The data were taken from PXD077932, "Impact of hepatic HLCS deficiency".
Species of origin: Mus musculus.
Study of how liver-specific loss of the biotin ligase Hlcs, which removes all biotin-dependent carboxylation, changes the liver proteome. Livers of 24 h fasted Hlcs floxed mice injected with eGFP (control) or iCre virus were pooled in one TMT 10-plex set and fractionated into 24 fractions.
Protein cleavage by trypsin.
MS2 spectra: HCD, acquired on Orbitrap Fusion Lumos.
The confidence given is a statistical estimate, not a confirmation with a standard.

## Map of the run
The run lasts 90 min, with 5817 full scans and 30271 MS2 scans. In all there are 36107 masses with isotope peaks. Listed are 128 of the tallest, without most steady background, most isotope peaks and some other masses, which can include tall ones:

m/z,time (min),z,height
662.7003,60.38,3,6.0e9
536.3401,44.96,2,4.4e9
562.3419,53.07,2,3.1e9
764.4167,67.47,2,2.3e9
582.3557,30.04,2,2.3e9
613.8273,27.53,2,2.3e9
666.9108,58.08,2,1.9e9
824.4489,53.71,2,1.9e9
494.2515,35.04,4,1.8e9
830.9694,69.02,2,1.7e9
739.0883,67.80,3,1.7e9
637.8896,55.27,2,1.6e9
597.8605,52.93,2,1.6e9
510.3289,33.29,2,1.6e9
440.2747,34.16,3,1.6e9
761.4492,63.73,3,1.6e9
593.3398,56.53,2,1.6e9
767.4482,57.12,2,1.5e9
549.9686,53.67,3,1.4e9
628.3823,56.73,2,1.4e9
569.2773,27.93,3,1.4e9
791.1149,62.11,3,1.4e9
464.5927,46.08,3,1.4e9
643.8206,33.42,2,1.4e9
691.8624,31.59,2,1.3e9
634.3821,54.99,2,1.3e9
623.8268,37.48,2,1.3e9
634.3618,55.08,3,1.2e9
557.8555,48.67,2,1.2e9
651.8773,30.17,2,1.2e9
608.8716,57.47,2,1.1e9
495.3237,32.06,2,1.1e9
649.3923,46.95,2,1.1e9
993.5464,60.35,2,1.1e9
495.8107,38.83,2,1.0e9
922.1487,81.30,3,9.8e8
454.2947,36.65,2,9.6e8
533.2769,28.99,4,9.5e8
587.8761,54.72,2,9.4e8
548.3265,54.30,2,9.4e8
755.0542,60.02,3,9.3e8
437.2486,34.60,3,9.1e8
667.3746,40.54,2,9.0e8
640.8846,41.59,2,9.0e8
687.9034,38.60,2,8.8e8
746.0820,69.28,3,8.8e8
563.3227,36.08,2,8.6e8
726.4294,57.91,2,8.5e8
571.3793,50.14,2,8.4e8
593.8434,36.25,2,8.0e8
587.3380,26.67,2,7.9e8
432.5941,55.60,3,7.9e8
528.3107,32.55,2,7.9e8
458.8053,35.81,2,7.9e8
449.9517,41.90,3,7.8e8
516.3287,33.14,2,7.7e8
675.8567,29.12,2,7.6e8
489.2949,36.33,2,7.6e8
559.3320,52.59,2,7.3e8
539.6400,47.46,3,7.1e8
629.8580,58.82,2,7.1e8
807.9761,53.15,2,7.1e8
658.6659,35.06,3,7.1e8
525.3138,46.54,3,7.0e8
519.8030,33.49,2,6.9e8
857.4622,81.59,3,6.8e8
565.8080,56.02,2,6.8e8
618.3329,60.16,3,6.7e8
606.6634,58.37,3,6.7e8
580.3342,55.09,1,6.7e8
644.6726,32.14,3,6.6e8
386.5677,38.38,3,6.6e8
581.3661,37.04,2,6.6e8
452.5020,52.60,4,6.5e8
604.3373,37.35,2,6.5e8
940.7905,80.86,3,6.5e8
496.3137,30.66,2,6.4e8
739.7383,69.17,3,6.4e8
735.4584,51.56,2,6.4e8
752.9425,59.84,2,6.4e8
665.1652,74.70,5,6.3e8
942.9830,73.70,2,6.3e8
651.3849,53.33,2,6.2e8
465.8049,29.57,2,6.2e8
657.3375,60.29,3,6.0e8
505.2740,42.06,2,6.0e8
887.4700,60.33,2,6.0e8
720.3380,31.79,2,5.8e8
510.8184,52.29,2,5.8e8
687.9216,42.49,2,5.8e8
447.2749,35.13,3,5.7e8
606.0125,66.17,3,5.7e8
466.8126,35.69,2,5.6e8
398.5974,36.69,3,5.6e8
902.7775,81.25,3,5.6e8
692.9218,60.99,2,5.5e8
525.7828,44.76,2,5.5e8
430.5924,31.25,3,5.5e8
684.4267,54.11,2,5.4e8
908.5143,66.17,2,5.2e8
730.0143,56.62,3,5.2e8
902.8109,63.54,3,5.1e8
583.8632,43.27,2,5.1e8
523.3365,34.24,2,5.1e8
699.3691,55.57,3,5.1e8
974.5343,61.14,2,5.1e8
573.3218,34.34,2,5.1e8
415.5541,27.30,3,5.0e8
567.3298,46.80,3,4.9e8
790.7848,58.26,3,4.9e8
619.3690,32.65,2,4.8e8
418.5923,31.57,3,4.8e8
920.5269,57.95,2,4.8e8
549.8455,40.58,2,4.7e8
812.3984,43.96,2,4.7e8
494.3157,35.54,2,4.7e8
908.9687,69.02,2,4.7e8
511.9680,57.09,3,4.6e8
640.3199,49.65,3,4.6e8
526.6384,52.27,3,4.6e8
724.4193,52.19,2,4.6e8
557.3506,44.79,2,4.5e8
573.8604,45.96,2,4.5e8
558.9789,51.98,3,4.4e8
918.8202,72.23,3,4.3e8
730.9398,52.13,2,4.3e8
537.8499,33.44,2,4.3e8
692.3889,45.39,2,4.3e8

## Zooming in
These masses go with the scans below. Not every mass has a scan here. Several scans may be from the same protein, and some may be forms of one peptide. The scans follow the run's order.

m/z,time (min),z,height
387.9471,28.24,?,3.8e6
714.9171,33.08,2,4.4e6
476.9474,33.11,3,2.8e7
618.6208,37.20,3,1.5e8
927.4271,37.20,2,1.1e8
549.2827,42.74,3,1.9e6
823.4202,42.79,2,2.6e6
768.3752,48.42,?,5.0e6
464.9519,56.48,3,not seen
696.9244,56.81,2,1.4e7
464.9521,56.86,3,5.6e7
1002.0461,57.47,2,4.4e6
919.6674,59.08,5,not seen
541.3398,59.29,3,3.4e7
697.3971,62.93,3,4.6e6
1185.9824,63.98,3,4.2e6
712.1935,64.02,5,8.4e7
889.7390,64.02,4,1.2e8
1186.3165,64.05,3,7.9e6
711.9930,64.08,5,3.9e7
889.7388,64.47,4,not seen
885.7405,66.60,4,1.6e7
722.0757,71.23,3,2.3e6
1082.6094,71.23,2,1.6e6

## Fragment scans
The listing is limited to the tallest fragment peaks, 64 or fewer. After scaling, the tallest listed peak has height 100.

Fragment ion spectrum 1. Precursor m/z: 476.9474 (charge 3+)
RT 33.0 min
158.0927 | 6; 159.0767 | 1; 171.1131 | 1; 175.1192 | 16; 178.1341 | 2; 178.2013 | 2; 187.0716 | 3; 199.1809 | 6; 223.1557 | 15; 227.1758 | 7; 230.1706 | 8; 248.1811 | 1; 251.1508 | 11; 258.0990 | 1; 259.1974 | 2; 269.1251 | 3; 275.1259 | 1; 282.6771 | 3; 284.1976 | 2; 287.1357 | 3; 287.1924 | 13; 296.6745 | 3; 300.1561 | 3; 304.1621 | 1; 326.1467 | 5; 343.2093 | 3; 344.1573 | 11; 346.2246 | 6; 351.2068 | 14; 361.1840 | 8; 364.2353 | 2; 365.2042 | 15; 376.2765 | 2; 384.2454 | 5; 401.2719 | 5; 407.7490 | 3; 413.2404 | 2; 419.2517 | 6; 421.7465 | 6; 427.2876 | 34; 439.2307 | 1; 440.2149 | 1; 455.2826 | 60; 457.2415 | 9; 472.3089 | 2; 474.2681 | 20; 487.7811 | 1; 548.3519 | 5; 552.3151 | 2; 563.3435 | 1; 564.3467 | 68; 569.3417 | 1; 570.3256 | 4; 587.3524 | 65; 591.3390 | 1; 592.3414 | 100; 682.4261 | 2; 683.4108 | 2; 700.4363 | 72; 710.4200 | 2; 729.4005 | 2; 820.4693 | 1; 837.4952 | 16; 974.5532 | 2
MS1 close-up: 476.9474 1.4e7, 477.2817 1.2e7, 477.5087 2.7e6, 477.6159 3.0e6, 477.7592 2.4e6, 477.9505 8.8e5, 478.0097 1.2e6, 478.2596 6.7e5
Labelled peaks: 175.1192 (y1 +R), 304.1621 (y2 +E), 361.1840 (y3 +G), 474.2681 (y4 +L), 587.3524 (y5 +L), 700.4363 (y6 +L), 837.4952 (y7 +H), 419.2517 (y7²⁺), 974.5532 (y8 +H), 487.7811 (y8²⁺), 287.1924 (b1 +[TMT6plex]-G), 384.2454 (b2 +P), 455.2826 (b3 +A), 592.3414 (b4 +H), 296.6745 (b4²⁺), 729.4005 (b5 +H), 365.2042 (b5²⁺), 421.7465 (b6²⁺ +L), 563.3435 (b9²⁺ +LLG), 158.0927 (y1-NH3), 287.1357 (y2-NH3), 344.1573 (y3-NH3), 457.2415 (y4-NH3), 569.3417 (y5-H2O), 570.3256 (y5-NH3), 682.4261 (y6-H2O), 683.4108 (y6-NH3), 820.4693 (y7-NH3), 259.1974 (a1), 427.2876 (a3), 564.3467 (a4), 159.0767 (internal GE-CO), 171.1131 (internal LG), 187.0716 (internal GE), 199.1809 (internal LL-CO), 223.1557 (internal HL-CO), 227.1758 (internal LL), 251.1508 (internal HL), 275.1259 (internal HH), 284.1976 (internal LLG), 300.1561 (internal LGE), 364.2353 (internal HLL), 413.2404 (internal LLGE), 230.1706 (intact tag)
Best candidate: [TMT6plex]-GPAHHLLLGER, 0.99
Source protein: Nicotinate-nucleotide pyrophosphorylase [carboxylating] (Qprt, Q91X91)

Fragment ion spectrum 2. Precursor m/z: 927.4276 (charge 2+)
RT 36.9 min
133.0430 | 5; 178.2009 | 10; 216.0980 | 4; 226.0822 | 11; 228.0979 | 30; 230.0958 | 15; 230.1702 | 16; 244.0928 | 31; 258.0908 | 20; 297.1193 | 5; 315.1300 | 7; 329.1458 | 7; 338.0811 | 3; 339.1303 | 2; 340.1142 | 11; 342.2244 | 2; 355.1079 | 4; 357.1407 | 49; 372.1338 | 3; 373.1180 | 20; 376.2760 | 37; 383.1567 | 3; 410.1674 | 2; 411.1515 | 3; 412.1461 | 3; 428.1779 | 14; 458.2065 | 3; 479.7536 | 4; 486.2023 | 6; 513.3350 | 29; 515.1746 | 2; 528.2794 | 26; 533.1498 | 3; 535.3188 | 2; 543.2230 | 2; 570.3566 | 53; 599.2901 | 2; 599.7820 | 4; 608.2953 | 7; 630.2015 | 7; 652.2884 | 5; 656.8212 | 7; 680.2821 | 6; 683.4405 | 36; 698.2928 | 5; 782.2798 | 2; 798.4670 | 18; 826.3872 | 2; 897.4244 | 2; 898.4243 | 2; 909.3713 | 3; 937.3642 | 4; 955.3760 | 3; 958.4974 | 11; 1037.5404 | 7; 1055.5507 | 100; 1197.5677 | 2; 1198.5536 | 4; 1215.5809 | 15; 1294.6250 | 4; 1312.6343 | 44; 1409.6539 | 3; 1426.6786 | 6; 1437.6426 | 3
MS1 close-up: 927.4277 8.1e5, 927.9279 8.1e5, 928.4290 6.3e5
Labelled peaks: 376.2760 (y1 +K[TMT6plex]), 513.3350 (y2 +H), 570.3566 (y3 +G), 683.4405 (y4 +I), 798.4670 (y5 +D), 958.4974 (y6 +C[Carbamidomethyl]), 1055.5507 (y7 +P), 528.2794 (y7²⁺), 1215.5809 (y8 +C[Carbamidomethyl]), 608.2953 (y8²⁺), 1312.6343 (y9 +P), 656.8212 (y9²⁺), 1426.6786 (y10 +N), 228.0979 (b2 +[Acetyl]-AN), 357.1407 (b3 +E), 428.1779 (b4 +A), 1037.5404 (y7-H2O), 1197.5677 (y8-H2O), 1198.5536 (y8-NH3), 599.2901 (y8-H2O²⁺), 599.7820 (y8-NH3²⁺), 1294.6250 (y9-H2O), 1409.6539 (y10-NH3), 339.1303 (b3-H2O), 340.1142 (b3-NH3), 410.1674 (b4-H2O), 411.1515 (b4-NH3), 782.2798 (b7-NH3), 329.1458 (a3), 216.0980 (internal NE-CO), 226.0822 (internal NE-H2O), 230.0958 (internal PC[Carbamidomethyl]-CO), 244.0928 (internal NE), 258.0908 (internal PC[Carbamidomethyl]), 297.1193 (internal NEA-H2O), 315.1300 (internal NEA), 372.1338 (internal NPC[Carbamidomethyl]), 373.1180 (internal PC[Carbamidomethyl]D), 486.2023 (internal PC[Carbamidomethyl]DI), 515.1746 (internal PC[Carbamidomethyl]PC[Carbamidomethyl]), 533.1498 (internal C[Carbamidomethyl]PC[Carbamidomethyl]D), 543.2230 (internal PC[Carbamidomethyl]DIG), 630.2015 (internal PC[Carbamidomethyl]PC[Carbamidomethyl]D), 680.2821 (internal PC[Carbamidomethyl]DIGH), 133.0430 (imm C(cam)), 230.1702 (intact tag)
Best candidate: [Acetyl]-ANEANPC[Carbamidomethyl]PC[Carbamidomethyl]DIGHK[TMT6plex], 0.99
Source protein: Carboxymethylenebutenolidase homolog (Cmbl, Q8R1G2)

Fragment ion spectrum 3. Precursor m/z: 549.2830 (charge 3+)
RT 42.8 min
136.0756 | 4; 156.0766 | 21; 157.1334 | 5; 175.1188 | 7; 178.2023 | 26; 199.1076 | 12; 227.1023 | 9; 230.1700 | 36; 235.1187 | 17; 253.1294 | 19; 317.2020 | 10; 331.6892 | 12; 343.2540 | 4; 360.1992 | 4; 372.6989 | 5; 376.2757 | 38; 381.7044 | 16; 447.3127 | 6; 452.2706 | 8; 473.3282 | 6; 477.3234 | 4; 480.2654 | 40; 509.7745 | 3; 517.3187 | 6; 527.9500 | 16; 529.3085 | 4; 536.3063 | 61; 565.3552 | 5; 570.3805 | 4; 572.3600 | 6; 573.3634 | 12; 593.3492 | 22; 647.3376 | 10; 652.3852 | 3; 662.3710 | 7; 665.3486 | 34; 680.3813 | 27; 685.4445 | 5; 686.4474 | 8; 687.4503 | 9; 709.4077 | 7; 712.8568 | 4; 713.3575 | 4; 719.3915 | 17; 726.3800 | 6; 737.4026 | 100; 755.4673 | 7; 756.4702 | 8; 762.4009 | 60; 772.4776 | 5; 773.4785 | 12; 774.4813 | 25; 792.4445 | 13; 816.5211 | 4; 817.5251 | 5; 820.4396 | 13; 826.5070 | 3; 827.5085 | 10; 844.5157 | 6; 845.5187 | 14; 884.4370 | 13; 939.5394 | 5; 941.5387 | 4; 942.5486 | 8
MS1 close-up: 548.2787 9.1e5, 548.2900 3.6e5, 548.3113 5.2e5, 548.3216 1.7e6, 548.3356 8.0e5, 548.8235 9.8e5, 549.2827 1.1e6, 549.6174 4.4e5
Labelled peaks: 376.2757 (y1 +K[TMT6plex]), 536.3063 (y2 +C[Carbamidomethyl]), 665.3486 (y3 +E), 762.4009 (y4 +P), 381.7044 (y4²⁺), 317.2020 (b1 +[TMT6plex]-S), 480.2654 (b2 +Y), 593.3492 (b3 +L), 680.3813 (b4 +S), 737.4026 (b5 +G), 884.4370 (b6 +M[Oxidation]), 647.3376 (y3-H2O), 372.6989 (y4-H2O²⁺), 662.3710 (b4-H2O), 719.3915 (b5-H2O), 820.4396 (b6-CH4SO), 452.2706 (a2), 565.3552 (a3), 652.3852 (a4), 709.4077 (a5), 527.9500 (p-CH4SO³⁺), 199.1076 (internal PE-CO), 227.1023 (internal PE), 136.0756 (imm Y), 230.1700 (intact tag)
Best candidate: [TMT6plex]-SYLSGM[Oxidation]PEC[Carbamidomethyl]K[TMT6plex], 0.99
Source protein: AP-2 complex subunit mu (Ap2m1, P84091)

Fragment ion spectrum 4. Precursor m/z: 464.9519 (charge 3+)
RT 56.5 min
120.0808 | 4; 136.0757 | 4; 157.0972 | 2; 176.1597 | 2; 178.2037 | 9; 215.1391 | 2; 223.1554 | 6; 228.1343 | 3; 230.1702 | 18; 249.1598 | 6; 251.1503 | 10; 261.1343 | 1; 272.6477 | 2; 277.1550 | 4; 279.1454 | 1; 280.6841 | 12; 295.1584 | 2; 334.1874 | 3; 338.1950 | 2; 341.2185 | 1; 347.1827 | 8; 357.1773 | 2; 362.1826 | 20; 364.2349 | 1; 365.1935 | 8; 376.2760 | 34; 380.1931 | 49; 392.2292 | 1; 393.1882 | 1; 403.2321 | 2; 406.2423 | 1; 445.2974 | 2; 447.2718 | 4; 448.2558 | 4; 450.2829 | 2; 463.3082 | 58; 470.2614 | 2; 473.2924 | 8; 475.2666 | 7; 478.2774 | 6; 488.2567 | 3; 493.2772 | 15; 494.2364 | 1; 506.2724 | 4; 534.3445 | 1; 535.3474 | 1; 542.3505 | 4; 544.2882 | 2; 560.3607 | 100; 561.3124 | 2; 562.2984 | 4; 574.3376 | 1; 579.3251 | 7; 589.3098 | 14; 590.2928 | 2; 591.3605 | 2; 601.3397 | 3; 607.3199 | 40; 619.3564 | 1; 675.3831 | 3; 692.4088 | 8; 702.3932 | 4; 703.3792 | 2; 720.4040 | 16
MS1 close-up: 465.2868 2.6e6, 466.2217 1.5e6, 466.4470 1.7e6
Labelled peaks: 376.2760 (y1 +K[TMT6plex]), 463.3082 (y2 +S), 560.3607 (y3 +P), 280.6841 (y3²⁺), 380.1931 (b3 +ELH), 493.2772 (b4 +I), 607.3199 (b5 +N), 720.4040 (b6 +L), 445.2974 (y2-H2O), 223.1554 (y2-H2O²⁺), 542.3505 (y3-H2O), 362.1826 (b3-H2O), 475.2666 (b4-H2O), 589.3098 (b5-H2O), 590.2928 (b5-NH3), 295.1584 (b5-H2O²⁺), 702.3932 (b6-H2O), 703.3792 (b6-NH3), 215.1391 (a2), 579.3251 (a5), 692.4088 (a6), 228.1343 (internal IN), 251.1503 (internal LH), 341.2185 (internal INL), 364.2349 (internal LHI), 365.1935 (internal HIN), 478.2774 (internal LHIN), 230.1702 (intact tag)
Best candidate: ELHINLIPSK[TMT6plex], 0.99
Source protein: Heat shock protein HSP 90-alpha (Hsp90aa1, P07901)

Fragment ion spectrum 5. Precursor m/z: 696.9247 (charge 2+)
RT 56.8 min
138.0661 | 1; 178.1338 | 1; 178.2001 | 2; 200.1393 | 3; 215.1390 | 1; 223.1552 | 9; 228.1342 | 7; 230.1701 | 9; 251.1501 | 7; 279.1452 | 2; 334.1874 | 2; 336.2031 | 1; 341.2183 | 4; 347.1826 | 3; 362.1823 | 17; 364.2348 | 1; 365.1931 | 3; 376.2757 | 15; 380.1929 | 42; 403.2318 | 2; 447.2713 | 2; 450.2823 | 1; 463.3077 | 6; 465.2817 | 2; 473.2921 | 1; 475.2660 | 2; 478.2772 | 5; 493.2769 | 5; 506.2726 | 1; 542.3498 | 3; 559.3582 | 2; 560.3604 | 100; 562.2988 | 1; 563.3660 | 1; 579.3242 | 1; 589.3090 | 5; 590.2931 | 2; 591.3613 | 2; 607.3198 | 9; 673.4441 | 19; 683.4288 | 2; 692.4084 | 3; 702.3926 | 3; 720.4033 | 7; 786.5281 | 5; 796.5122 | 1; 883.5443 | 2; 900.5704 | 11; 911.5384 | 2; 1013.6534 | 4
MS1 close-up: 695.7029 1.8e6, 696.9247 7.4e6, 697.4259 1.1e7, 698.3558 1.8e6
Same neutral mass as scan 4, at another charge and at about the same time. The peaks in common include scan 4's b3, b4, b5, b6, y1, y2 and y3.
Labelled peaks: 376.2757 (y1 +K[TMT6plex]), 463.3077 (y2 +S), 560.3604 (y3 +P), 673.4441 (y4 +I), 786.5281 (y5 +L), 900.5704 (y6 +N), 1013.6534 (y7 +I), 380.1929 (b3 +ELH), 493.2769 (b4 +I), 607.3198 (b5 +N), 720.4033 (b6 +L), 542.3498 (y3-H2O), 883.5443 (y6-NH3), 362.1823 (b3-H2O), 475.2660 (b4-H2O), 589.3090 (b5-H2O), 590.2931 (b5-NH3), 702.3926 (b6-H2O), 215.1390 (a2), 465.2817 (a4), 579.3242 (a5), 692.4084 (a6), 200.1393 (internal IN-CO), 223.1552 (internal LH-CO), 228.1342 (internal IN), 251.1501 (internal LH), 341.2183 (internal INL), 364.2348 (internal LHI), 365.1931 (internal HIN), 478.2772 (internal LHIN), 230.1701 (intact tag)
Best candidate: ELHINLIPSK[TMT6plex], 0.99
Source protein: Heat shock protein HSP 90-alpha (Hsp90aa1, P07901)

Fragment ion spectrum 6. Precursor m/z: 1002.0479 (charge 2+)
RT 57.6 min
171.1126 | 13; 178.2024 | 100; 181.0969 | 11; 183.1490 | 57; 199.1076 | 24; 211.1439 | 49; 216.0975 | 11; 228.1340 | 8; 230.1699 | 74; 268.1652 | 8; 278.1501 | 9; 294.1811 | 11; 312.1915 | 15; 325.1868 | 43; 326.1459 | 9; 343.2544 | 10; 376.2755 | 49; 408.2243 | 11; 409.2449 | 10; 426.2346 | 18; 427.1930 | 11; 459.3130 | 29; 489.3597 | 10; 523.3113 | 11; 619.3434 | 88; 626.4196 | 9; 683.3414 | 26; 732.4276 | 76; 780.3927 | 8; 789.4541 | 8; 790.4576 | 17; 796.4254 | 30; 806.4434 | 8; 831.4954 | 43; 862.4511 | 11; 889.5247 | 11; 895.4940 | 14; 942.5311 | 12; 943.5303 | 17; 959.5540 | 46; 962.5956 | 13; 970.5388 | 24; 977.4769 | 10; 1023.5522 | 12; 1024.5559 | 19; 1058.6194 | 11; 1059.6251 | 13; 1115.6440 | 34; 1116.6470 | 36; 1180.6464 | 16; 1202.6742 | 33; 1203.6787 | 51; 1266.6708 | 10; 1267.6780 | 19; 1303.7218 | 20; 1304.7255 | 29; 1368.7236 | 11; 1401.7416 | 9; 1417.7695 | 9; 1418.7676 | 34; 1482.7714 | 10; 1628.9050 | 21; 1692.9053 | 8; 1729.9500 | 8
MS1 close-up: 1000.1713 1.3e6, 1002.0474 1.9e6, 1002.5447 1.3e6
Labelled peaks: 376.2755 (y1 +K[TMT6plex]), 523.3113 (y2 +M[Oxidation]), 683.3414 (y3 +C[Carbamidomethyl]), 796.4254 (y4 +I), 895.4940 (y5 +V), 1023.5522 (y6 +Q), 1266.6708 (y9 +SGV), 211.1439 (b2 +IP), 312.1915 (b3 +T), 409.2449 (b4 +P), 459.3130 (y2-CH4SO), 732.4276 (y4-CH4SO), 831.4954 (y5-CH4SO), 959.5540 (y6-CH4SO), 1058.6194 (y7-CH4SO), 1115.6440 (y8-CH4SO), 1202.6742 (y9-CH4SO), 1417.7695 (y11-CH4SO), 294.1811 (b3-H2O), 619.3434 (b6-NH3), 806.4434 (b8-H2O), 1303.7218 (b13-NH3), 183.1490 (a2), 325.1868 (internal PLN), 426.2346 (internal TPLN), 230.1699 (intact tag), 1059.6251 (y7-CH4SO 13C), 1116.6470 (y8-CH4SO 13C), 1304.7255 (b13-NH3 13C)
Best candidate: IPTPLNTSGVQVIC[Carbamidomethyl]M[Oxidation]K[TMT6plex], 0.99
Source protein: AP-2 complex subunit mu (Ap2m1, P84091)

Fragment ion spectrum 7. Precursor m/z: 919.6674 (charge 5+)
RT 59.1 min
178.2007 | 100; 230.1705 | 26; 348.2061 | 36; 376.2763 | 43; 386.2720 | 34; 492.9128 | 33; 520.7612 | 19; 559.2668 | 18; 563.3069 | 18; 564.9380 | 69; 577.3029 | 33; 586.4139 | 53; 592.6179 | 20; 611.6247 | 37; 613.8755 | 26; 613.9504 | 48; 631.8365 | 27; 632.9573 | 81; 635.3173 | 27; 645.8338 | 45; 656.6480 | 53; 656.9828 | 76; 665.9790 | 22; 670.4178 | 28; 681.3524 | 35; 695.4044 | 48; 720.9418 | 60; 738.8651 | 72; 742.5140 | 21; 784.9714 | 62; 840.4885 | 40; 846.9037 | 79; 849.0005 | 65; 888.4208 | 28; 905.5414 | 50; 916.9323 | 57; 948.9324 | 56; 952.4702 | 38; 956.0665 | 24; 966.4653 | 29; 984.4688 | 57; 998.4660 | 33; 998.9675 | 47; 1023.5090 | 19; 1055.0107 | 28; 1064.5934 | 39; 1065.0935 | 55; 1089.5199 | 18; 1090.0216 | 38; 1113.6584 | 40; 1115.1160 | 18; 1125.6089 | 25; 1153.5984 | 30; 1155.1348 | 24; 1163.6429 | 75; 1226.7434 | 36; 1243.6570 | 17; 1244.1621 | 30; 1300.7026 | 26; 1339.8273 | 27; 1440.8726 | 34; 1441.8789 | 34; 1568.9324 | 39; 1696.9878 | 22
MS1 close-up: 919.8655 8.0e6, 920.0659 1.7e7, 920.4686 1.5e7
Labelled peaks: 376.2763 (y1 +K[TMT6plex]), 586.4139 (y3 +PI), 742.5140 (y4 +R), 1113.6584 (y7 +NQE), 1226.7434 (y8 +L), 613.8755 (y8²⁺), 1339.8273 (y9 +L), 670.4178 (y9²⁺), 1440.8726 (y10 +T), 720.9418 (y10²⁺), 1568.9324 (y11 +Q), 784.9714 (y11²⁺), 1696.9878 (y12 +Q), 849.0005 (y12²⁺), 905.5414 (y13²⁺ +L), 956.0665 (y14²⁺ +T), 1064.5934 (y16²⁺ +GC[Carbamidomethyl]), 1115.1160 (y17²⁺ +T), 1163.6429 (y18²⁺ +P), 1243.6570 (y19²⁺ +C[Carbamidomethyl]), 386.2720 (b1 +[TMT6plex]-R), 695.4044 (b4 +PPD), 348.2061 (b4²⁺), 520.7612 (b8²⁺), 1153.5984 (b9 +L), 577.3029 (b9²⁺), 645.8338 (b10²⁺ +H), 681.3524 (b11²⁺ +A), 738.8651 (b12²⁺ +D), 492.9128 (b12³⁺), 846.9037 (b14²⁺ +TD), 564.9380 (b14³⁺), 613.9504 (b15³⁺ +M[Oxidation]), 948.9324 (b16²⁺ +G), 632.9573 (b16³⁺), 998.4660 (b17²⁺ +V), 665.9790 (b17³⁺), 1055.0107 (b18²⁺ +L), 840.4885 (y12-NH3²⁺), 1155.1348 (y18-NH3²⁺), 1125.6089 (a9), 230.1705 (intact tag), 998.9675 (b17²⁺ 13C), 1065.0935 (y16²⁺ 13C), 1244.1621 (y19²⁺ 13C), 1441.8789 (y10 13C)
Best candidate: [TMT6plex]-RPPDAGGC[Carbamidomethyl]LHADTDM[Oxidation]GVLC[Carbamidomethyl]PTGC[Carbamidomethyl]TLQQTLLNQERPIK[TMT6plex], 0.99
Source protein: Fibrinogen beta chain (Fgb, Q8K0E8)

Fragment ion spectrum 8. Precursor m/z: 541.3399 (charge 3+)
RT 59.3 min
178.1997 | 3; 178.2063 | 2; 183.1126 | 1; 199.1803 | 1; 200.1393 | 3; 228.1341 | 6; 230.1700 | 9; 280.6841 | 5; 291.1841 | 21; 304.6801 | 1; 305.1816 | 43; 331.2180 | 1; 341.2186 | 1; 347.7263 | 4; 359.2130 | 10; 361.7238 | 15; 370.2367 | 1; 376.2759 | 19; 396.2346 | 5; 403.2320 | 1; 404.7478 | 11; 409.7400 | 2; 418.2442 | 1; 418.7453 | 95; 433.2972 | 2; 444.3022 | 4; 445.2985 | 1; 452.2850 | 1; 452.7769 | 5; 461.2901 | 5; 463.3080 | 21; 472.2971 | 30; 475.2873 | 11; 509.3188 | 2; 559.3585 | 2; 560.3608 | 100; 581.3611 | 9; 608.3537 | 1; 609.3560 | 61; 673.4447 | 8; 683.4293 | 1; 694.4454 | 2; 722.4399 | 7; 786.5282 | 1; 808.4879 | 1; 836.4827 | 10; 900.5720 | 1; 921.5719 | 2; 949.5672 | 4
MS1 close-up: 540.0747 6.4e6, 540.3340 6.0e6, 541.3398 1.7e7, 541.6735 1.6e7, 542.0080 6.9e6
Compared with scan 5, the neutral mass is about 229.16 Da heavier. The peaks in common include that scan's y1, y2, y3, y4, y5 and y6. Moved by the same mass: that scan's b3 to 609.3560, b4 to 722.4399, b5 to 836.4827, b6 to 949.5672.
Labelled peaks: 376.2759 (y1 +K[TMT6plex]), 463.3080 (y2 +S), 560.3608 (y3 +P), 280.6841 (y3²⁺), 673.4447 (y4 +I), 786.5282 (y5 +L), 900.5720 (y6 +N), 359.2130 (b1 +[TMT6plex]-E), 472.2971 (b2 +L), 609.3560 (b3 +H), 305.1816 (b3²⁺), 722.4399 (b4 +I), 361.7238 (b4²⁺), 836.4827 (b5 +N), 418.7453 (b5²⁺), 949.5672 (b6 +L), 475.2873 (b6²⁺), 445.2985 (y2-H2O), 409.7400 (b5-H2O²⁺), 331.2180 (a1), 444.3022 (a2), 581.3611 (a3), 694.4454 (a4), 808.4879 (a5), 921.5719 (a6), 200.1393 (internal IN-CO), 228.1341 (internal IN), 341.2186 (internal INL), 230.1700 (intact tag)
Best candidate: [TMT6plex]-ELHINLIPSK[TMT6plex], 0.99
Source protein: Heat shock protein HSP 90-alpha (Hsp90aa1, P07901)

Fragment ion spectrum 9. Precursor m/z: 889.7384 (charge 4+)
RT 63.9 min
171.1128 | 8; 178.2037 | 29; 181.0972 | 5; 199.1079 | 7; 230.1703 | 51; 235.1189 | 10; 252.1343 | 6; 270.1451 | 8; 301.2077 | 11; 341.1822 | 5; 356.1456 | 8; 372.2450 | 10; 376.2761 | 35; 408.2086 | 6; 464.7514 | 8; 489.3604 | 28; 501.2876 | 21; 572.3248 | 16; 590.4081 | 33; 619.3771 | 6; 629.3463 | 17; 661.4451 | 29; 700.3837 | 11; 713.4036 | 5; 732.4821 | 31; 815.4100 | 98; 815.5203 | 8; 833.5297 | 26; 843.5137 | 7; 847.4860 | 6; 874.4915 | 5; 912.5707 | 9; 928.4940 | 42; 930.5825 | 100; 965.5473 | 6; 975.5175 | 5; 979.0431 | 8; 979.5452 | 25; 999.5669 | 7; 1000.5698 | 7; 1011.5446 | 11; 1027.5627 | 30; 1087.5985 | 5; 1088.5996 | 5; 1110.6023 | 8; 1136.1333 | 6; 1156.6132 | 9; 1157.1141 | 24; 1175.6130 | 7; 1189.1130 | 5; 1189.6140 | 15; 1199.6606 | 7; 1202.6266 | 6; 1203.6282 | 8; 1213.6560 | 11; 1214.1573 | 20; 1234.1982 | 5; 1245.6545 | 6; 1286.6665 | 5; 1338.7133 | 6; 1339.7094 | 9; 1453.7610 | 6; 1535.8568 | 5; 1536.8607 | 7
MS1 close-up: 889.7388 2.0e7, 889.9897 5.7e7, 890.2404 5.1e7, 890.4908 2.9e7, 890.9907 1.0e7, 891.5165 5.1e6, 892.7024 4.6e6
Labelled peaks: 376.2761 (y1 +K[TMT6plex]), 489.3604 (y2 +L), 590.4081 (y3 +T), 661.4451 (y4 +A), 732.4821 (y5 +A), 833.5297 (y6 +T), 930.5825 (y7 +P), 1535.8568 (y12), 301.2077 (b1 +[TMT6plex]-A), 372.2450 (b2 +A), 501.2876 (b3 +E), 572.3248 (b4 +A), 629.3463 (b5 +G), 700.3837 (b6 +A), 815.4100 (b7 +D), 928.4940 (b8 +L), 1027.5627 (b9 +V), 815.5203 (y6-H2O), 912.5707 (y7-H2O), 1110.6023 (b10-CH4SO), 1338.7133 (b12-CH4SO), 999.5669 (a9), 171.1128 (internal PT-CO), 181.0972 (internal PT-H2O), 199.1079 (internal PT), 235.1189 (internal HP), 252.1343 (internal PTA-H2O), 270.1451 (internal PTA), 341.1822 (internal PTAA), 356.1456 (internal PEE), 619.3771 (internal NFK[TMT6plex]), 713.4036 (internal K[TMT6plex]PEE), 230.1703 (intact tag), 1000.5698 (a9 13C), 1339.7094 (b12-CH4SO 13C), 1536.8607 (y12 13C)
Best candidate: [TMT6plex]-AAEAGADLVM[Oxidation]LDNFK[TMT6plex]PEELHPTAATLK[TMT6plex], 0.99
Source protein: Nicotinate-nucleotide pyrophosphorylase [carboxylating] (Qprt, Q91X91)

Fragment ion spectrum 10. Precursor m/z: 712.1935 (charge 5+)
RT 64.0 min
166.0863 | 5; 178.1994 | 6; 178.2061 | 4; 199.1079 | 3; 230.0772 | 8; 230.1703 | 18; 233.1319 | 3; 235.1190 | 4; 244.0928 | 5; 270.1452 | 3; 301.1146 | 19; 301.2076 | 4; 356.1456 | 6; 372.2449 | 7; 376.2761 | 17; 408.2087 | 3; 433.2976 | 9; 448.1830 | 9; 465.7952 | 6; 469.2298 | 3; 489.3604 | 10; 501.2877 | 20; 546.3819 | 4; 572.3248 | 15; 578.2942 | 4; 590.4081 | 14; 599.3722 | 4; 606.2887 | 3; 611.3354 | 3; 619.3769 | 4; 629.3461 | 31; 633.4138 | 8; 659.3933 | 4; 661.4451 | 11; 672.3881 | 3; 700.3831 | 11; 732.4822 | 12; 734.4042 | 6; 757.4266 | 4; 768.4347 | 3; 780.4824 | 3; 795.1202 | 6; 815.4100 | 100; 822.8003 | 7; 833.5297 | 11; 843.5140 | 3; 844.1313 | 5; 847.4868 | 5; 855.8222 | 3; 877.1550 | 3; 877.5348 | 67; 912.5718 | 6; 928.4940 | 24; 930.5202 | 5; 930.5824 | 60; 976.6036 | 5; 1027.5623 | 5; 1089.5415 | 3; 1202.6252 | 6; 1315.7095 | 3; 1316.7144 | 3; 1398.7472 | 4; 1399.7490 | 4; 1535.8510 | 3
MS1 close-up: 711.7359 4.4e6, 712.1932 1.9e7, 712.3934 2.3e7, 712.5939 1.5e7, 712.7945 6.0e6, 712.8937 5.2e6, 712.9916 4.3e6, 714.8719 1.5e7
Labelled peaks: 376.2761 (y1 +K[TMT6plex]), 489.3604 (y2 +L), 590.4081 (y3 +T), 661.4451 (y4 +A), 732.4822 (y5 +A), 833.5297 (y6 +T), 930.5824 (y7 +P), 465.7952 (y7²⁺), 1535.8510 (y12), 768.4347 (y12²⁺), 301.2076 (b1 +[TMT6plex]-A), 372.2449 (b2 +A), 501.2877 (b3 +E), 572.3248 (b4 +A), 629.3461 (b5 +G), 700.3831 (b6 +A), 815.4100 (b7 +D), 928.4940 (b8 +L), 1027.5623 (b9 +V), 912.5718 (y7-H2O), 611.3354 (b5-H2O), 672.3881 (a6), 199.1079 (internal PT), 230.0772 (internal DN), 235.1190 (internal HP), 244.0928 (internal GAD), 270.1452 (internal PTA), 356.1456 (internal PEE), 469.2298 (internal PEEL), 606.2887 (internal PEELH), 619.3769 (internal NFK[TMT6plex]), 734.4042 (internal DNFK[TMT6plex]), 230.1703 (intact tag)
Best candidate: [TMT6plex]-AAEAGADLVM[Oxidation]LDNFK[TMT6plex]PEELHPTAATLK[TMT6plex] as its M+1 isotope, 0.98
Source protein: Nicotinate-nucleotide pyrophosphorylase [carboxylating] (Qprt, Q91X91)

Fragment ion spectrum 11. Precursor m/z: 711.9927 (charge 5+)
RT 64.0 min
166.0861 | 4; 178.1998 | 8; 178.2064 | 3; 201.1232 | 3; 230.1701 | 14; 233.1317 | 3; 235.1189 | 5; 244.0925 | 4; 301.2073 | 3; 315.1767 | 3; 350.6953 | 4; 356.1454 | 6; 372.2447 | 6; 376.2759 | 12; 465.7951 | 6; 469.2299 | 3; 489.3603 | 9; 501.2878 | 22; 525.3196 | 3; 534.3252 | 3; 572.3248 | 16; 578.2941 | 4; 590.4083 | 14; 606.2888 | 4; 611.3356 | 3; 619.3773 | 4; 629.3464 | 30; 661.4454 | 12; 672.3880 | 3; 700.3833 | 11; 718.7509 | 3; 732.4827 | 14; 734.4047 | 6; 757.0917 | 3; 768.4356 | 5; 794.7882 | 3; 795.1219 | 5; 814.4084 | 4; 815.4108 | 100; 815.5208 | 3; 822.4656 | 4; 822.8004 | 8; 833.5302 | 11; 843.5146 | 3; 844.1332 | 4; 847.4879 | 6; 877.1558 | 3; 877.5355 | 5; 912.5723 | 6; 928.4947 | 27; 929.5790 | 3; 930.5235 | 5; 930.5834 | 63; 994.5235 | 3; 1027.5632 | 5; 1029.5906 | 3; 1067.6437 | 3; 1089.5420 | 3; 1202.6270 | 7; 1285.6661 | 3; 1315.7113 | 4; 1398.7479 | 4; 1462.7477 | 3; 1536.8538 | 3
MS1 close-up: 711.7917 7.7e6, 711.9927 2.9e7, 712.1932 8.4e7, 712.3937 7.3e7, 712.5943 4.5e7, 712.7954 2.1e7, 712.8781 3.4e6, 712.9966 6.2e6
Same neutral mass as scan 9, in a different charge state and at about the same time. Shared peaks include that scan's b9, y1, y2, y3, y4, y5, y6 and y7.
Labelled peaks: 376.2759 (y1 +K[TMT6plex]), 489.3603 (y2 +L), 590.4083 (y3 +T), 661.4454 (y4 +A), 732.4827 (y5 +A), 833.5302 (y6 +T), 930.5834 (y7 +P), 465.7951 (y7²⁺), 1067.6437 (y8 +H), 534.3252 (y8²⁺), 768.4356 (y12²⁺), 718.7509 (y15³⁺ +NFK[TMT6plex]), 757.0917 (y16³⁺ +D), 794.7882 (y17³⁺ +L), 301.2073 (b1 +[TMT6plex]-A), 372.2447 (b2 +A), 501.2878 (b3 +E), 572.3248 (b4 +A), 629.3464 (b5 +G), 700.3833 (b6 +A), 815.4108 (b7 +D), 928.4947 (b8 +L), 1027.5632 (b9 +V), 815.5208 (y6-H2O), 912.5723 (y7-H2O), 525.3196 (y8-H2O²⁺), 611.3356 (b5-H2O), 672.3880 (a6), 235.1189 (internal HP), 244.0925 (internal GAD), 356.1454 (internal PEE), 469.2299 (internal PEEL), 606.2888 (internal PEELH), 619.3773 (internal NFK[TMT6plex]), 734.4047 (internal DNFK[TMT6plex]), 230.1701 (intact tag), 795.1219 (y17³⁺ 13C)
Best candidate: [TMT6plex]-AAEAGADLVM[Oxidation]LDNFK[TMT6plex]PEELHPTAATLK[TMT6plex], 0.99
Source protein: Nicotinate-nucleotide pyrophosphorylase [carboxylating] (Qprt, Q91X91)

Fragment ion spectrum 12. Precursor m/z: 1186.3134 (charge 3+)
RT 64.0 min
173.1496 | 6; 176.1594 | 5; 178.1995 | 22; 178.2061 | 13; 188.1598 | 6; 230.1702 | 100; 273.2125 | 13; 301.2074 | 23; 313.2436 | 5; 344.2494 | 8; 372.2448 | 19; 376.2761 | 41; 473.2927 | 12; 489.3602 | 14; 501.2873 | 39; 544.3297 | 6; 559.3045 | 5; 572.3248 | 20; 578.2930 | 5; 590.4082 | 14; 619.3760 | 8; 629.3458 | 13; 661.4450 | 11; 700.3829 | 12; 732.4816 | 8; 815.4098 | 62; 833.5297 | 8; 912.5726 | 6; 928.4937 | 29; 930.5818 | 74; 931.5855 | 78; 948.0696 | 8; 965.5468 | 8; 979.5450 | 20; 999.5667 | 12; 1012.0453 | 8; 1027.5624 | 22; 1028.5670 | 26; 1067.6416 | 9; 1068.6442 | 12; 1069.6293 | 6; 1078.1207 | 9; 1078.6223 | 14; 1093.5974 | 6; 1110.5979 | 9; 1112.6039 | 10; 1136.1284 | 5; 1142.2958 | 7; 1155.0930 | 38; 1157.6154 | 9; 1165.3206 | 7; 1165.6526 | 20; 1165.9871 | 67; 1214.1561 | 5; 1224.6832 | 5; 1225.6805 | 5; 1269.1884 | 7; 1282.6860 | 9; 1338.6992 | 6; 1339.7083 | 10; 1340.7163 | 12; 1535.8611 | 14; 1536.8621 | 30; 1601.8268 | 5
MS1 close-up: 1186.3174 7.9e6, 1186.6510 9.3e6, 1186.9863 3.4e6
Compared with scan 11, this peptide measures about 0.99 Da heavier. The peaks in common include that scan's y1, y2, y3, y4, y5, y6, y7 and y8.
Labelled peaks: 376.2761 (y1 +K[TMT6plex]), 489.3602 (y2 +L), 590.4082 (y3 +T), 661.4450 (y4 +A), 732.4816 (y5 +A), 833.5297 (y6 +T), 930.5818 (y7 +P), 1067.6416 (y8 +H), 1535.8611 (y12), 1078.1207 (y15²⁺ +N[Deamidated]FK[TMT6plex]), 301.2074 (b1 +[TMT6plex]-A), 372.2448 (b2 +A), 501.2873 (b3 +E), 572.3248 (b4 +A), 629.3458 (b5 +G), 700.3829 (b6 +A), 815.4098 (b7 +D), 928.4937 (b8 +L), 1027.5624 (b9 +V), 912.5726 (y7-H2O), 1110.5979 (b10-CH4SO), 273.2125 (a1), 344.2494 (a2), 473.2927 (a3), 544.3297 (a4), 999.5667 (a9), 230.1702 (intact tag), 931.5855 (y7 13C), 1028.5670 (b9 13C), 1078.6223 (y15²⁺ 13C)
Best candidate: [TMT6plex]-AAEAGADLVM[Oxidation]LDN[Deamidated]FK[TMT6plex]PEELHPTAATLK[TMT6plex], 0.75; or [TMT6plex]-AAEAGADLVM[Oxidation]LDNFK[TMT6plex]PEELHPTAATLK[TMT6plex] as its M+1 isotope, 0.15
Source protein: Nicotinate-nucleotide pyrophosphorylase [carboxylating] (Qprt, Q91X91)

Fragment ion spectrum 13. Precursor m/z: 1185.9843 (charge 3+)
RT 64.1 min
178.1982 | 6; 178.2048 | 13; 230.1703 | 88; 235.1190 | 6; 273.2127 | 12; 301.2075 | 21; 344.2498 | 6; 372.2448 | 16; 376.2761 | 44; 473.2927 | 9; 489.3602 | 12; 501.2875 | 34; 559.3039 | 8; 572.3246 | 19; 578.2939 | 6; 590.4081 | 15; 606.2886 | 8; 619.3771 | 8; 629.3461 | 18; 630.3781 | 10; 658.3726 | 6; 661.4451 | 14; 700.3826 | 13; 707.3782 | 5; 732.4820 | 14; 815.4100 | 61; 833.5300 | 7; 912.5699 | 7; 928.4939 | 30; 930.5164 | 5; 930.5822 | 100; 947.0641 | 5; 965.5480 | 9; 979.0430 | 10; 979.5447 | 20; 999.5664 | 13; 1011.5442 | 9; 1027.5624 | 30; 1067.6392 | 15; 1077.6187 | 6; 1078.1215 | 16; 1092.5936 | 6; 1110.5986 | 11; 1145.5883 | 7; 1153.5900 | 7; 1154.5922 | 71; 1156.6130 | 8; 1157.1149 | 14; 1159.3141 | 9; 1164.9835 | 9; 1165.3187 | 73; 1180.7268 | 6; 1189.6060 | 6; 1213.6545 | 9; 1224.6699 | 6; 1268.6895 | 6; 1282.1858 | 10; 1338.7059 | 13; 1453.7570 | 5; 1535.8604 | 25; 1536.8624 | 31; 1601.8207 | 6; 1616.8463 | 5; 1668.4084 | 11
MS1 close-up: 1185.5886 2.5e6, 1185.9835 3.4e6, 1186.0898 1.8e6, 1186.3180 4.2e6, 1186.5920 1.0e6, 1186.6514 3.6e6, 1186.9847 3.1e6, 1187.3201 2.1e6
Same neutral mass as scan 11, in a different charge state and at about the same time. Shared peaks include that scan's y1, y2, y3, y4, y5, y6, y7 and y8.
Labelled peaks: 376.2761 (y1 +K[TMT6plex]), 489.3602 (y2 +L), 590.4081 (y3 +T), 661.4451 (y4 +A), 732.4820 (y5 +A), 833.5300 (y6 +T), 930.5822 (y7 +P), 1067.6392 (y8 +H), 1180.7268 (y9 +L), 1535.8604 (y12 +PEE), 947.0641 (y13²⁺ +K[TMT6plex]), 1077.6187 (y15²⁺ +NF), 301.2075 (b1 +[TMT6plex]-A), 372.2448 (b2 +A), 501.2875 (b3 +E), 572.3246 (b4 +A), 629.3461 (b5 +G), 700.3826 (b6 +A), 815.4100 (b7 +D), 928.4939 (b8 +L), 1027.5624 (b9 +V), 912.5699 (y7-H2O), 1110.5986 (b10-CH4SO), 1338.7059 (b12-CH4SO), 273.2127 (a1), 344.2498 (a2), 473.2927 (a3), 999.5664 (a9), 235.1190 (internal HP), 606.2886 (internal PEELH), 619.3771 (internal NFK[TMT6plex]), 230.1703 (intact tag), 1536.8624 (y12 13C)
Best candidate: [TMT6plex]-AAEAGADLVM[Oxidation]LDNFK[TMT6plex]PEELHPTAATLK[TMT6plex], 0.99
Source protein: Nicotinate-nucleotide pyrophosphorylase [carboxylating] (Qprt, Q91X91)

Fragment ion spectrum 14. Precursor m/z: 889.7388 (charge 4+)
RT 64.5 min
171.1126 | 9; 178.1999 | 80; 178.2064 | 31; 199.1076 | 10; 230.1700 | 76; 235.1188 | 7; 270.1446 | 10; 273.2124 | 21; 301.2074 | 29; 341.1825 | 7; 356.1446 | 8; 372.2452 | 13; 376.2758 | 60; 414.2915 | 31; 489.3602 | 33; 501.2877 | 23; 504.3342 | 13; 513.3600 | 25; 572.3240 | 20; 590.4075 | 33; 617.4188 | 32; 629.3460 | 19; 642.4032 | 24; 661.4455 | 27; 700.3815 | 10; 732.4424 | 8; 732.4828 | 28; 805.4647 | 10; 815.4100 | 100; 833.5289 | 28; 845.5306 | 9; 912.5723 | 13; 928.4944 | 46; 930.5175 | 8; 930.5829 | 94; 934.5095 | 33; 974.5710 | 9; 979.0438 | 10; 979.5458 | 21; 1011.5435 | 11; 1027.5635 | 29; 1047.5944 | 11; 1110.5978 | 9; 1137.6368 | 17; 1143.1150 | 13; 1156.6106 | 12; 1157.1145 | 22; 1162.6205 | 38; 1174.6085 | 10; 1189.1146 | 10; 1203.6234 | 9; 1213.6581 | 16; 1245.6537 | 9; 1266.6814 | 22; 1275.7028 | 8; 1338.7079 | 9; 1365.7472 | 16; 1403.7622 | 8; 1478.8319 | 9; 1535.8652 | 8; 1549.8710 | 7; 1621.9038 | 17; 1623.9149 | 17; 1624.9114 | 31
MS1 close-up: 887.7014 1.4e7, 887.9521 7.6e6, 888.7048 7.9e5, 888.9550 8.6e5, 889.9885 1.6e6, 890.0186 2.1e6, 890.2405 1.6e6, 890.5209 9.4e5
The same neutral mass as scan 11, at another charge and at about the same time. Recurring here: scan 11's b9, y1, y2, y3, y4, y5, y6 and y7.
Labelled peaks: 376.2758 (y1 +K[TMT6plex]), 489.3602 (y2 +L), 590.4075 (y3 +T), 661.4455 (y4 +A), 732.4828 (y5 +A), 833.5289 (y6 +T), 930.5829 (y7 +P), 1535.8652 (y12), 301.2074 (b1 +[TMT6plex]-A), 372.2452 (b2 +A), 501.2877 (b3 +E), 572.3240 (b4 +A), 629.3460 (b5 +G), 700.3815 (b6 +A), 815.4100 (b7 +D), 928.4944 (b8 +L), 1027.5635 (b9 +V), 1174.6085 (b10 +M[Oxidation]), 912.5723 (y7-H2O), 1110.5978 (b10-CH4SO), 1338.7079 (b12-CH4SO), 273.2124 (a1), 171.1126 (internal PT-CO), 199.1076 (internal PT), 235.1188 (internal HP), 270.1446 (internal PTA), 341.1825 (internal PTAA), 356.1446 (internal PEE), 230.1700 (intact tag)
Best candidate: [TMT6plex]-AAEAGADLVM[Oxidation]LDNFK[TMT6plex]PEELHPTAATLK[TMT6plex], 0.99
Source protein: Nicotinate-nucleotide pyrophosphorylase [carboxylating] (Qprt, Q91X91)

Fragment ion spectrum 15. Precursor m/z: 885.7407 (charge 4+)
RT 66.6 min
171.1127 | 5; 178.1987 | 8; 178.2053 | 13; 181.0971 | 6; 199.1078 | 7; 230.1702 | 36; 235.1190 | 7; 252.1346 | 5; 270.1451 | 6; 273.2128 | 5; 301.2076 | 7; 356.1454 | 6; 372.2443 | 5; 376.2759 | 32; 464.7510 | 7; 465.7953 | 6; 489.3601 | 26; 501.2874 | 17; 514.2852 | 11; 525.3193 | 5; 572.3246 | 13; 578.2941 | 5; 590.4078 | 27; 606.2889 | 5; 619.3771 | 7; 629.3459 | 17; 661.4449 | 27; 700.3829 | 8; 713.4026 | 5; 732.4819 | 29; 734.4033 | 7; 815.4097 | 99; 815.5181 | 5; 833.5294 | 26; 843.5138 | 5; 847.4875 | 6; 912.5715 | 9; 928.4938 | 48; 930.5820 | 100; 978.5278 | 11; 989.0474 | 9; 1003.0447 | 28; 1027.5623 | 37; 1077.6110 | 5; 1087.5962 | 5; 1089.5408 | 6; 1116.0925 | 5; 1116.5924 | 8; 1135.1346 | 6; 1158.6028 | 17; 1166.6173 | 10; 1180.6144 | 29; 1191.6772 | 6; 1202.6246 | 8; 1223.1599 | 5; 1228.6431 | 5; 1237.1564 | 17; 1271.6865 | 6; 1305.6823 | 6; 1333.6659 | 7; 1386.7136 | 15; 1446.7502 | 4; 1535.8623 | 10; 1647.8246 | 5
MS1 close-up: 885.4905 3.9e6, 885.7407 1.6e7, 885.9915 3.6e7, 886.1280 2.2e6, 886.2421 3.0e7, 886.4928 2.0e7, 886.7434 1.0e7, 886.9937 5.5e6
Compared with scan 9, this peptide measures about 15.99 Da lighter. Shared peaks include scan 9's y1, y2, y3, y4, y5, y6, y7 and y12.
Labelled peaks: 376.2759 (y1 +K[TMT6plex]), 489.3601 (y2 +L), 590.4078 (y3 +T), 661.4449 (y4 +A), 732.4819 (y5 +A), 833.5294 (y6 +T), 930.5820 (y7 +P), 465.7953 (y7²⁺), 1535.8623 (y12), 1077.6110 (y15²⁺ +NFK[TMT6plex]), 1135.1346 (y16²⁺ +D), 1191.6772 (y17²⁺ +L), 301.2076 (b1 +[TMT6plex]-A), 372.2443 (b2 +A), 501.2874 (b3 +E), 572.3246 (b4 +A), 629.3459 (b5 +G), 700.3829 (b6 +A), 815.4097 (b7 +D), 928.4938 (b8 +L), 1027.5623 (b9 +V), 1158.6028 (b10 +M), 1271.6865 (b11 +L), 1386.7136 (b12 +D), 1647.8246 (b14 +NF), 1003.0447 (b15²⁺ +K[TMT6plex]), 1116.0925 (b17²⁺ +PE), 1180.6144 (b18²⁺ +E), 1237.1564 (b19²⁺ +L), 1305.6823 (b20²⁺ +H), 815.5181 (y6-H2O), 912.5715 (y7-H2O), 525.3193 (y8-H2O²⁺), 1228.6431 (b19-NH3²⁺), 273.2128 (a1), 171.1127 (internal PT-CO), 181.0971 (internal PT-H2O), 199.1078 (internal PT), 235.1190 (internal HP), 252.1346 (internal PTA-H2O), 270.1451 (internal PTA), 356.1454 (internal PEE), 606.2889 (internal PEELH), 619.3771 (internal NFK[TMT6plex]), 713.4026 (internal K[TMT6plex]PEE), 734.4033 (internal DNFK[TMT6plex]), 230.1702 (intact tag), 1116.5924 (b17²⁺ 13C)
Best candidate: [TMT6plex]-AAEAGADLVMLDNFK[TMT6plex]PEELHPTAATLK[TMT6plex], 0.99
Source protein: Nicotinate-nucleotide pyrophosphorylase [carboxylating] (Qprt, Q91X91)

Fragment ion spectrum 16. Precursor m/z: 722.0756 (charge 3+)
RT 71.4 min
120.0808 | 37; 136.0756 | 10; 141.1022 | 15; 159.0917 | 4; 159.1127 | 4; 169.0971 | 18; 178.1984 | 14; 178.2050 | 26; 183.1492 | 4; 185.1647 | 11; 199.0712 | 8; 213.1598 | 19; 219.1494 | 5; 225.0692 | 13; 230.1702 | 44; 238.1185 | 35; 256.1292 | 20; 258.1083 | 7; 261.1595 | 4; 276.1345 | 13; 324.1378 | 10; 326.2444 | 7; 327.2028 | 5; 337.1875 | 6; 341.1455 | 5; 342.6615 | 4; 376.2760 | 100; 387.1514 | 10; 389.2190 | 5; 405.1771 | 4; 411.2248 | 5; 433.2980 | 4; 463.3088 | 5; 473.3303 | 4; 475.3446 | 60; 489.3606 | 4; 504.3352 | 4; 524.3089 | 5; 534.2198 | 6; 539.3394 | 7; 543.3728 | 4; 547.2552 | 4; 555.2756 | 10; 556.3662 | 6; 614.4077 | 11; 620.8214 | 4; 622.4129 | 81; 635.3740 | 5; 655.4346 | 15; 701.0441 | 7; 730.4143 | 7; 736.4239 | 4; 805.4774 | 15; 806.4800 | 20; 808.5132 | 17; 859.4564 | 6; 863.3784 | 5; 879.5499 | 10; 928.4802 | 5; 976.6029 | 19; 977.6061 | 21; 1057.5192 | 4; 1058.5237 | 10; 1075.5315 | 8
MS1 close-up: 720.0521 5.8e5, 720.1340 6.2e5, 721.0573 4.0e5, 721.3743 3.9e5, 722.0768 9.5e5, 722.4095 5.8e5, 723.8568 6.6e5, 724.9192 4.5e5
Labelled peaks: 376.2760 (y1 +K[TMT6plex]), 475.3446 (y2 +V), 622.4129 (y3 +F), 808.5132 (y5 +SV), 879.5499 (y6 +A), 976.6029 (y7 +P), 213.1598 (b2 +VL), 326.2444 (b3 +I), 730.4143 (b6 +FQE), 859.4564 (b7 +E), 1075.5315 (b9 +SE), 928.4802 (b8-H2O), 1057.5192 (b9-H2O), 185.1647 (a2), 141.1022 (internal PA-CO), 169.0971 (internal PA), 238.1185 (internal PAS-H2O), 256.1292 (internal PAS), 258.1083 (internal QE), 261.1595 (internal IF), 276.1345 (internal FQ), 387.1514 (internal QEE), 389.2190 (internal IFQ), 405.1771 (internal FQE), 411.2248 (internal EIPA), 534.2198 (internal FQEE), 120.0808 (imm F), 230.1702 (intact tag), 977.6061 (y7 13C)
Best candidate: VLIFQEESEIPASVFVK[TMT6plex], 0.99
Source protein: Caveolae-associated protein 2 (Cavin2, Q63918)

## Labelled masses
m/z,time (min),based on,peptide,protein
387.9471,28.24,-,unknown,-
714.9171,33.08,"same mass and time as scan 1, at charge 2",[TMT6plex]-GPAHHLLLGER,Qprt
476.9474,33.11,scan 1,[TMT6plex]-GPAHHLLLGER,Qprt
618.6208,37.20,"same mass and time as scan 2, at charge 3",[Acetyl]-ANEANPC[Carbamidomethyl]PC[Carbamidomethyl]DIGHK[TMT6plex],Cmbl
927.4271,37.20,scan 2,[Acetyl]-ANEANPC[Carbamidomethyl]PC[Carbamidomethyl]DIGHK[TMT6plex],Cmbl
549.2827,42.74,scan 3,[TMT6plex]-SYLSGM[Oxidation]PEC[Carbamidomethyl]K[TMT6plex],Ap2m1
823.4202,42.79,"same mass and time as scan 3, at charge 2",[TMT6plex]-SYLSGM[Oxidation]PEC[Carbamidomethyl]K[TMT6plex],Ap2m1
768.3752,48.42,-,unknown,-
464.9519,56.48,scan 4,ELHINLIPSK[TMT6plex],Hsp90aa1
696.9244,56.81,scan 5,ELHINLIPSK[TMT6plex],Hsp90aa1
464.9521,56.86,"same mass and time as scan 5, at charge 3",ELHINLIPSK[TMT6plex],Hsp90aa1
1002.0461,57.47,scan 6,IPTPLNTSGVQVIC[Carbamidomethyl]M[Oxidation]K[TMT6plex],Ap2m1
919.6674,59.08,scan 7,[TMT6plex]-RPPDAGGC[Carbamidomethyl]LHADTDM[Oxidation]GVLC[Carbamidomethyl]PTGC[Carbamidomethyl]TLQQTLLNQERPIK[TMT6plex],Fgb
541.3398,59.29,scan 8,[TMT6plex]-ELHINLIPSK[TMT6plex],Hsp90aa1
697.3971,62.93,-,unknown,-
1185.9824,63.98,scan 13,[TMT6plex]-AAEAGADLVM[Oxidation]LDNFK[TMT6plex]PEELHPTAATLK[TMT6plex],Qprt
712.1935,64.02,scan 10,[TMT6plex]-AAEAGADLVM[Oxidation]LDNFK[TMT6plex]PEELHPTAATLK[TMT6plex] as its M+1 isotope,Qprt
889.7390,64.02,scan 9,[TMT6plex]-AAEAGADLVM[Oxidation]LDNFK[TMT6plex]PEELHPTAATLK[TMT6plex],Qprt
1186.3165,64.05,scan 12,[TMT6plex]-AAEAGADLVM[Oxidation]LDN[Deamidated]FK[TMT6plex]PEELHPTAATLK[TMT6plex] (uncertain),Qprt
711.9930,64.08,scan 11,[TMT6plex]-AAEAGADLVM[Oxidation]LDNFK[TMT6plex]PEELHPTAATLK[TMT6plex],Qprt
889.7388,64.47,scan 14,[TMT6plex]-AAEAGADLVM[Oxidation]LDNFK[TMT6plex]PEELHPTAATLK[TMT6plex],Qprt
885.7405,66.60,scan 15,[TMT6plex]-AAEAGADLVMLDNFK[TMT6plex]PEELHPTAATLK[TMT6plex],Qprt
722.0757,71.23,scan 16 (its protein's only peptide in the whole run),VLIFQEESEIPASVFVK[TMT6plex],Cavin2 (rests on one peptide)
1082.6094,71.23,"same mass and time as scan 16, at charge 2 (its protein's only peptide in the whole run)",VLIFQEESEIPASVFVK[TMT6plex],Cavin2 (rests on one peptide)

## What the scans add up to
- Scans 1, 9, 10, 11, 12, 13, 14 and 15: 2 peptides of Nicotinate-nucleotide pyrophosphorylase [carboxylating] (Qprt, Q91X91). These scans cover residues 92-102 and 211-237 of its 299 residues.
- Scans 3 and 6: 2 peptides of AP-2 complex subunit mu (Ap2m1, P84091). These scans cover residues 204-213 and 324-339 of its 435 residues.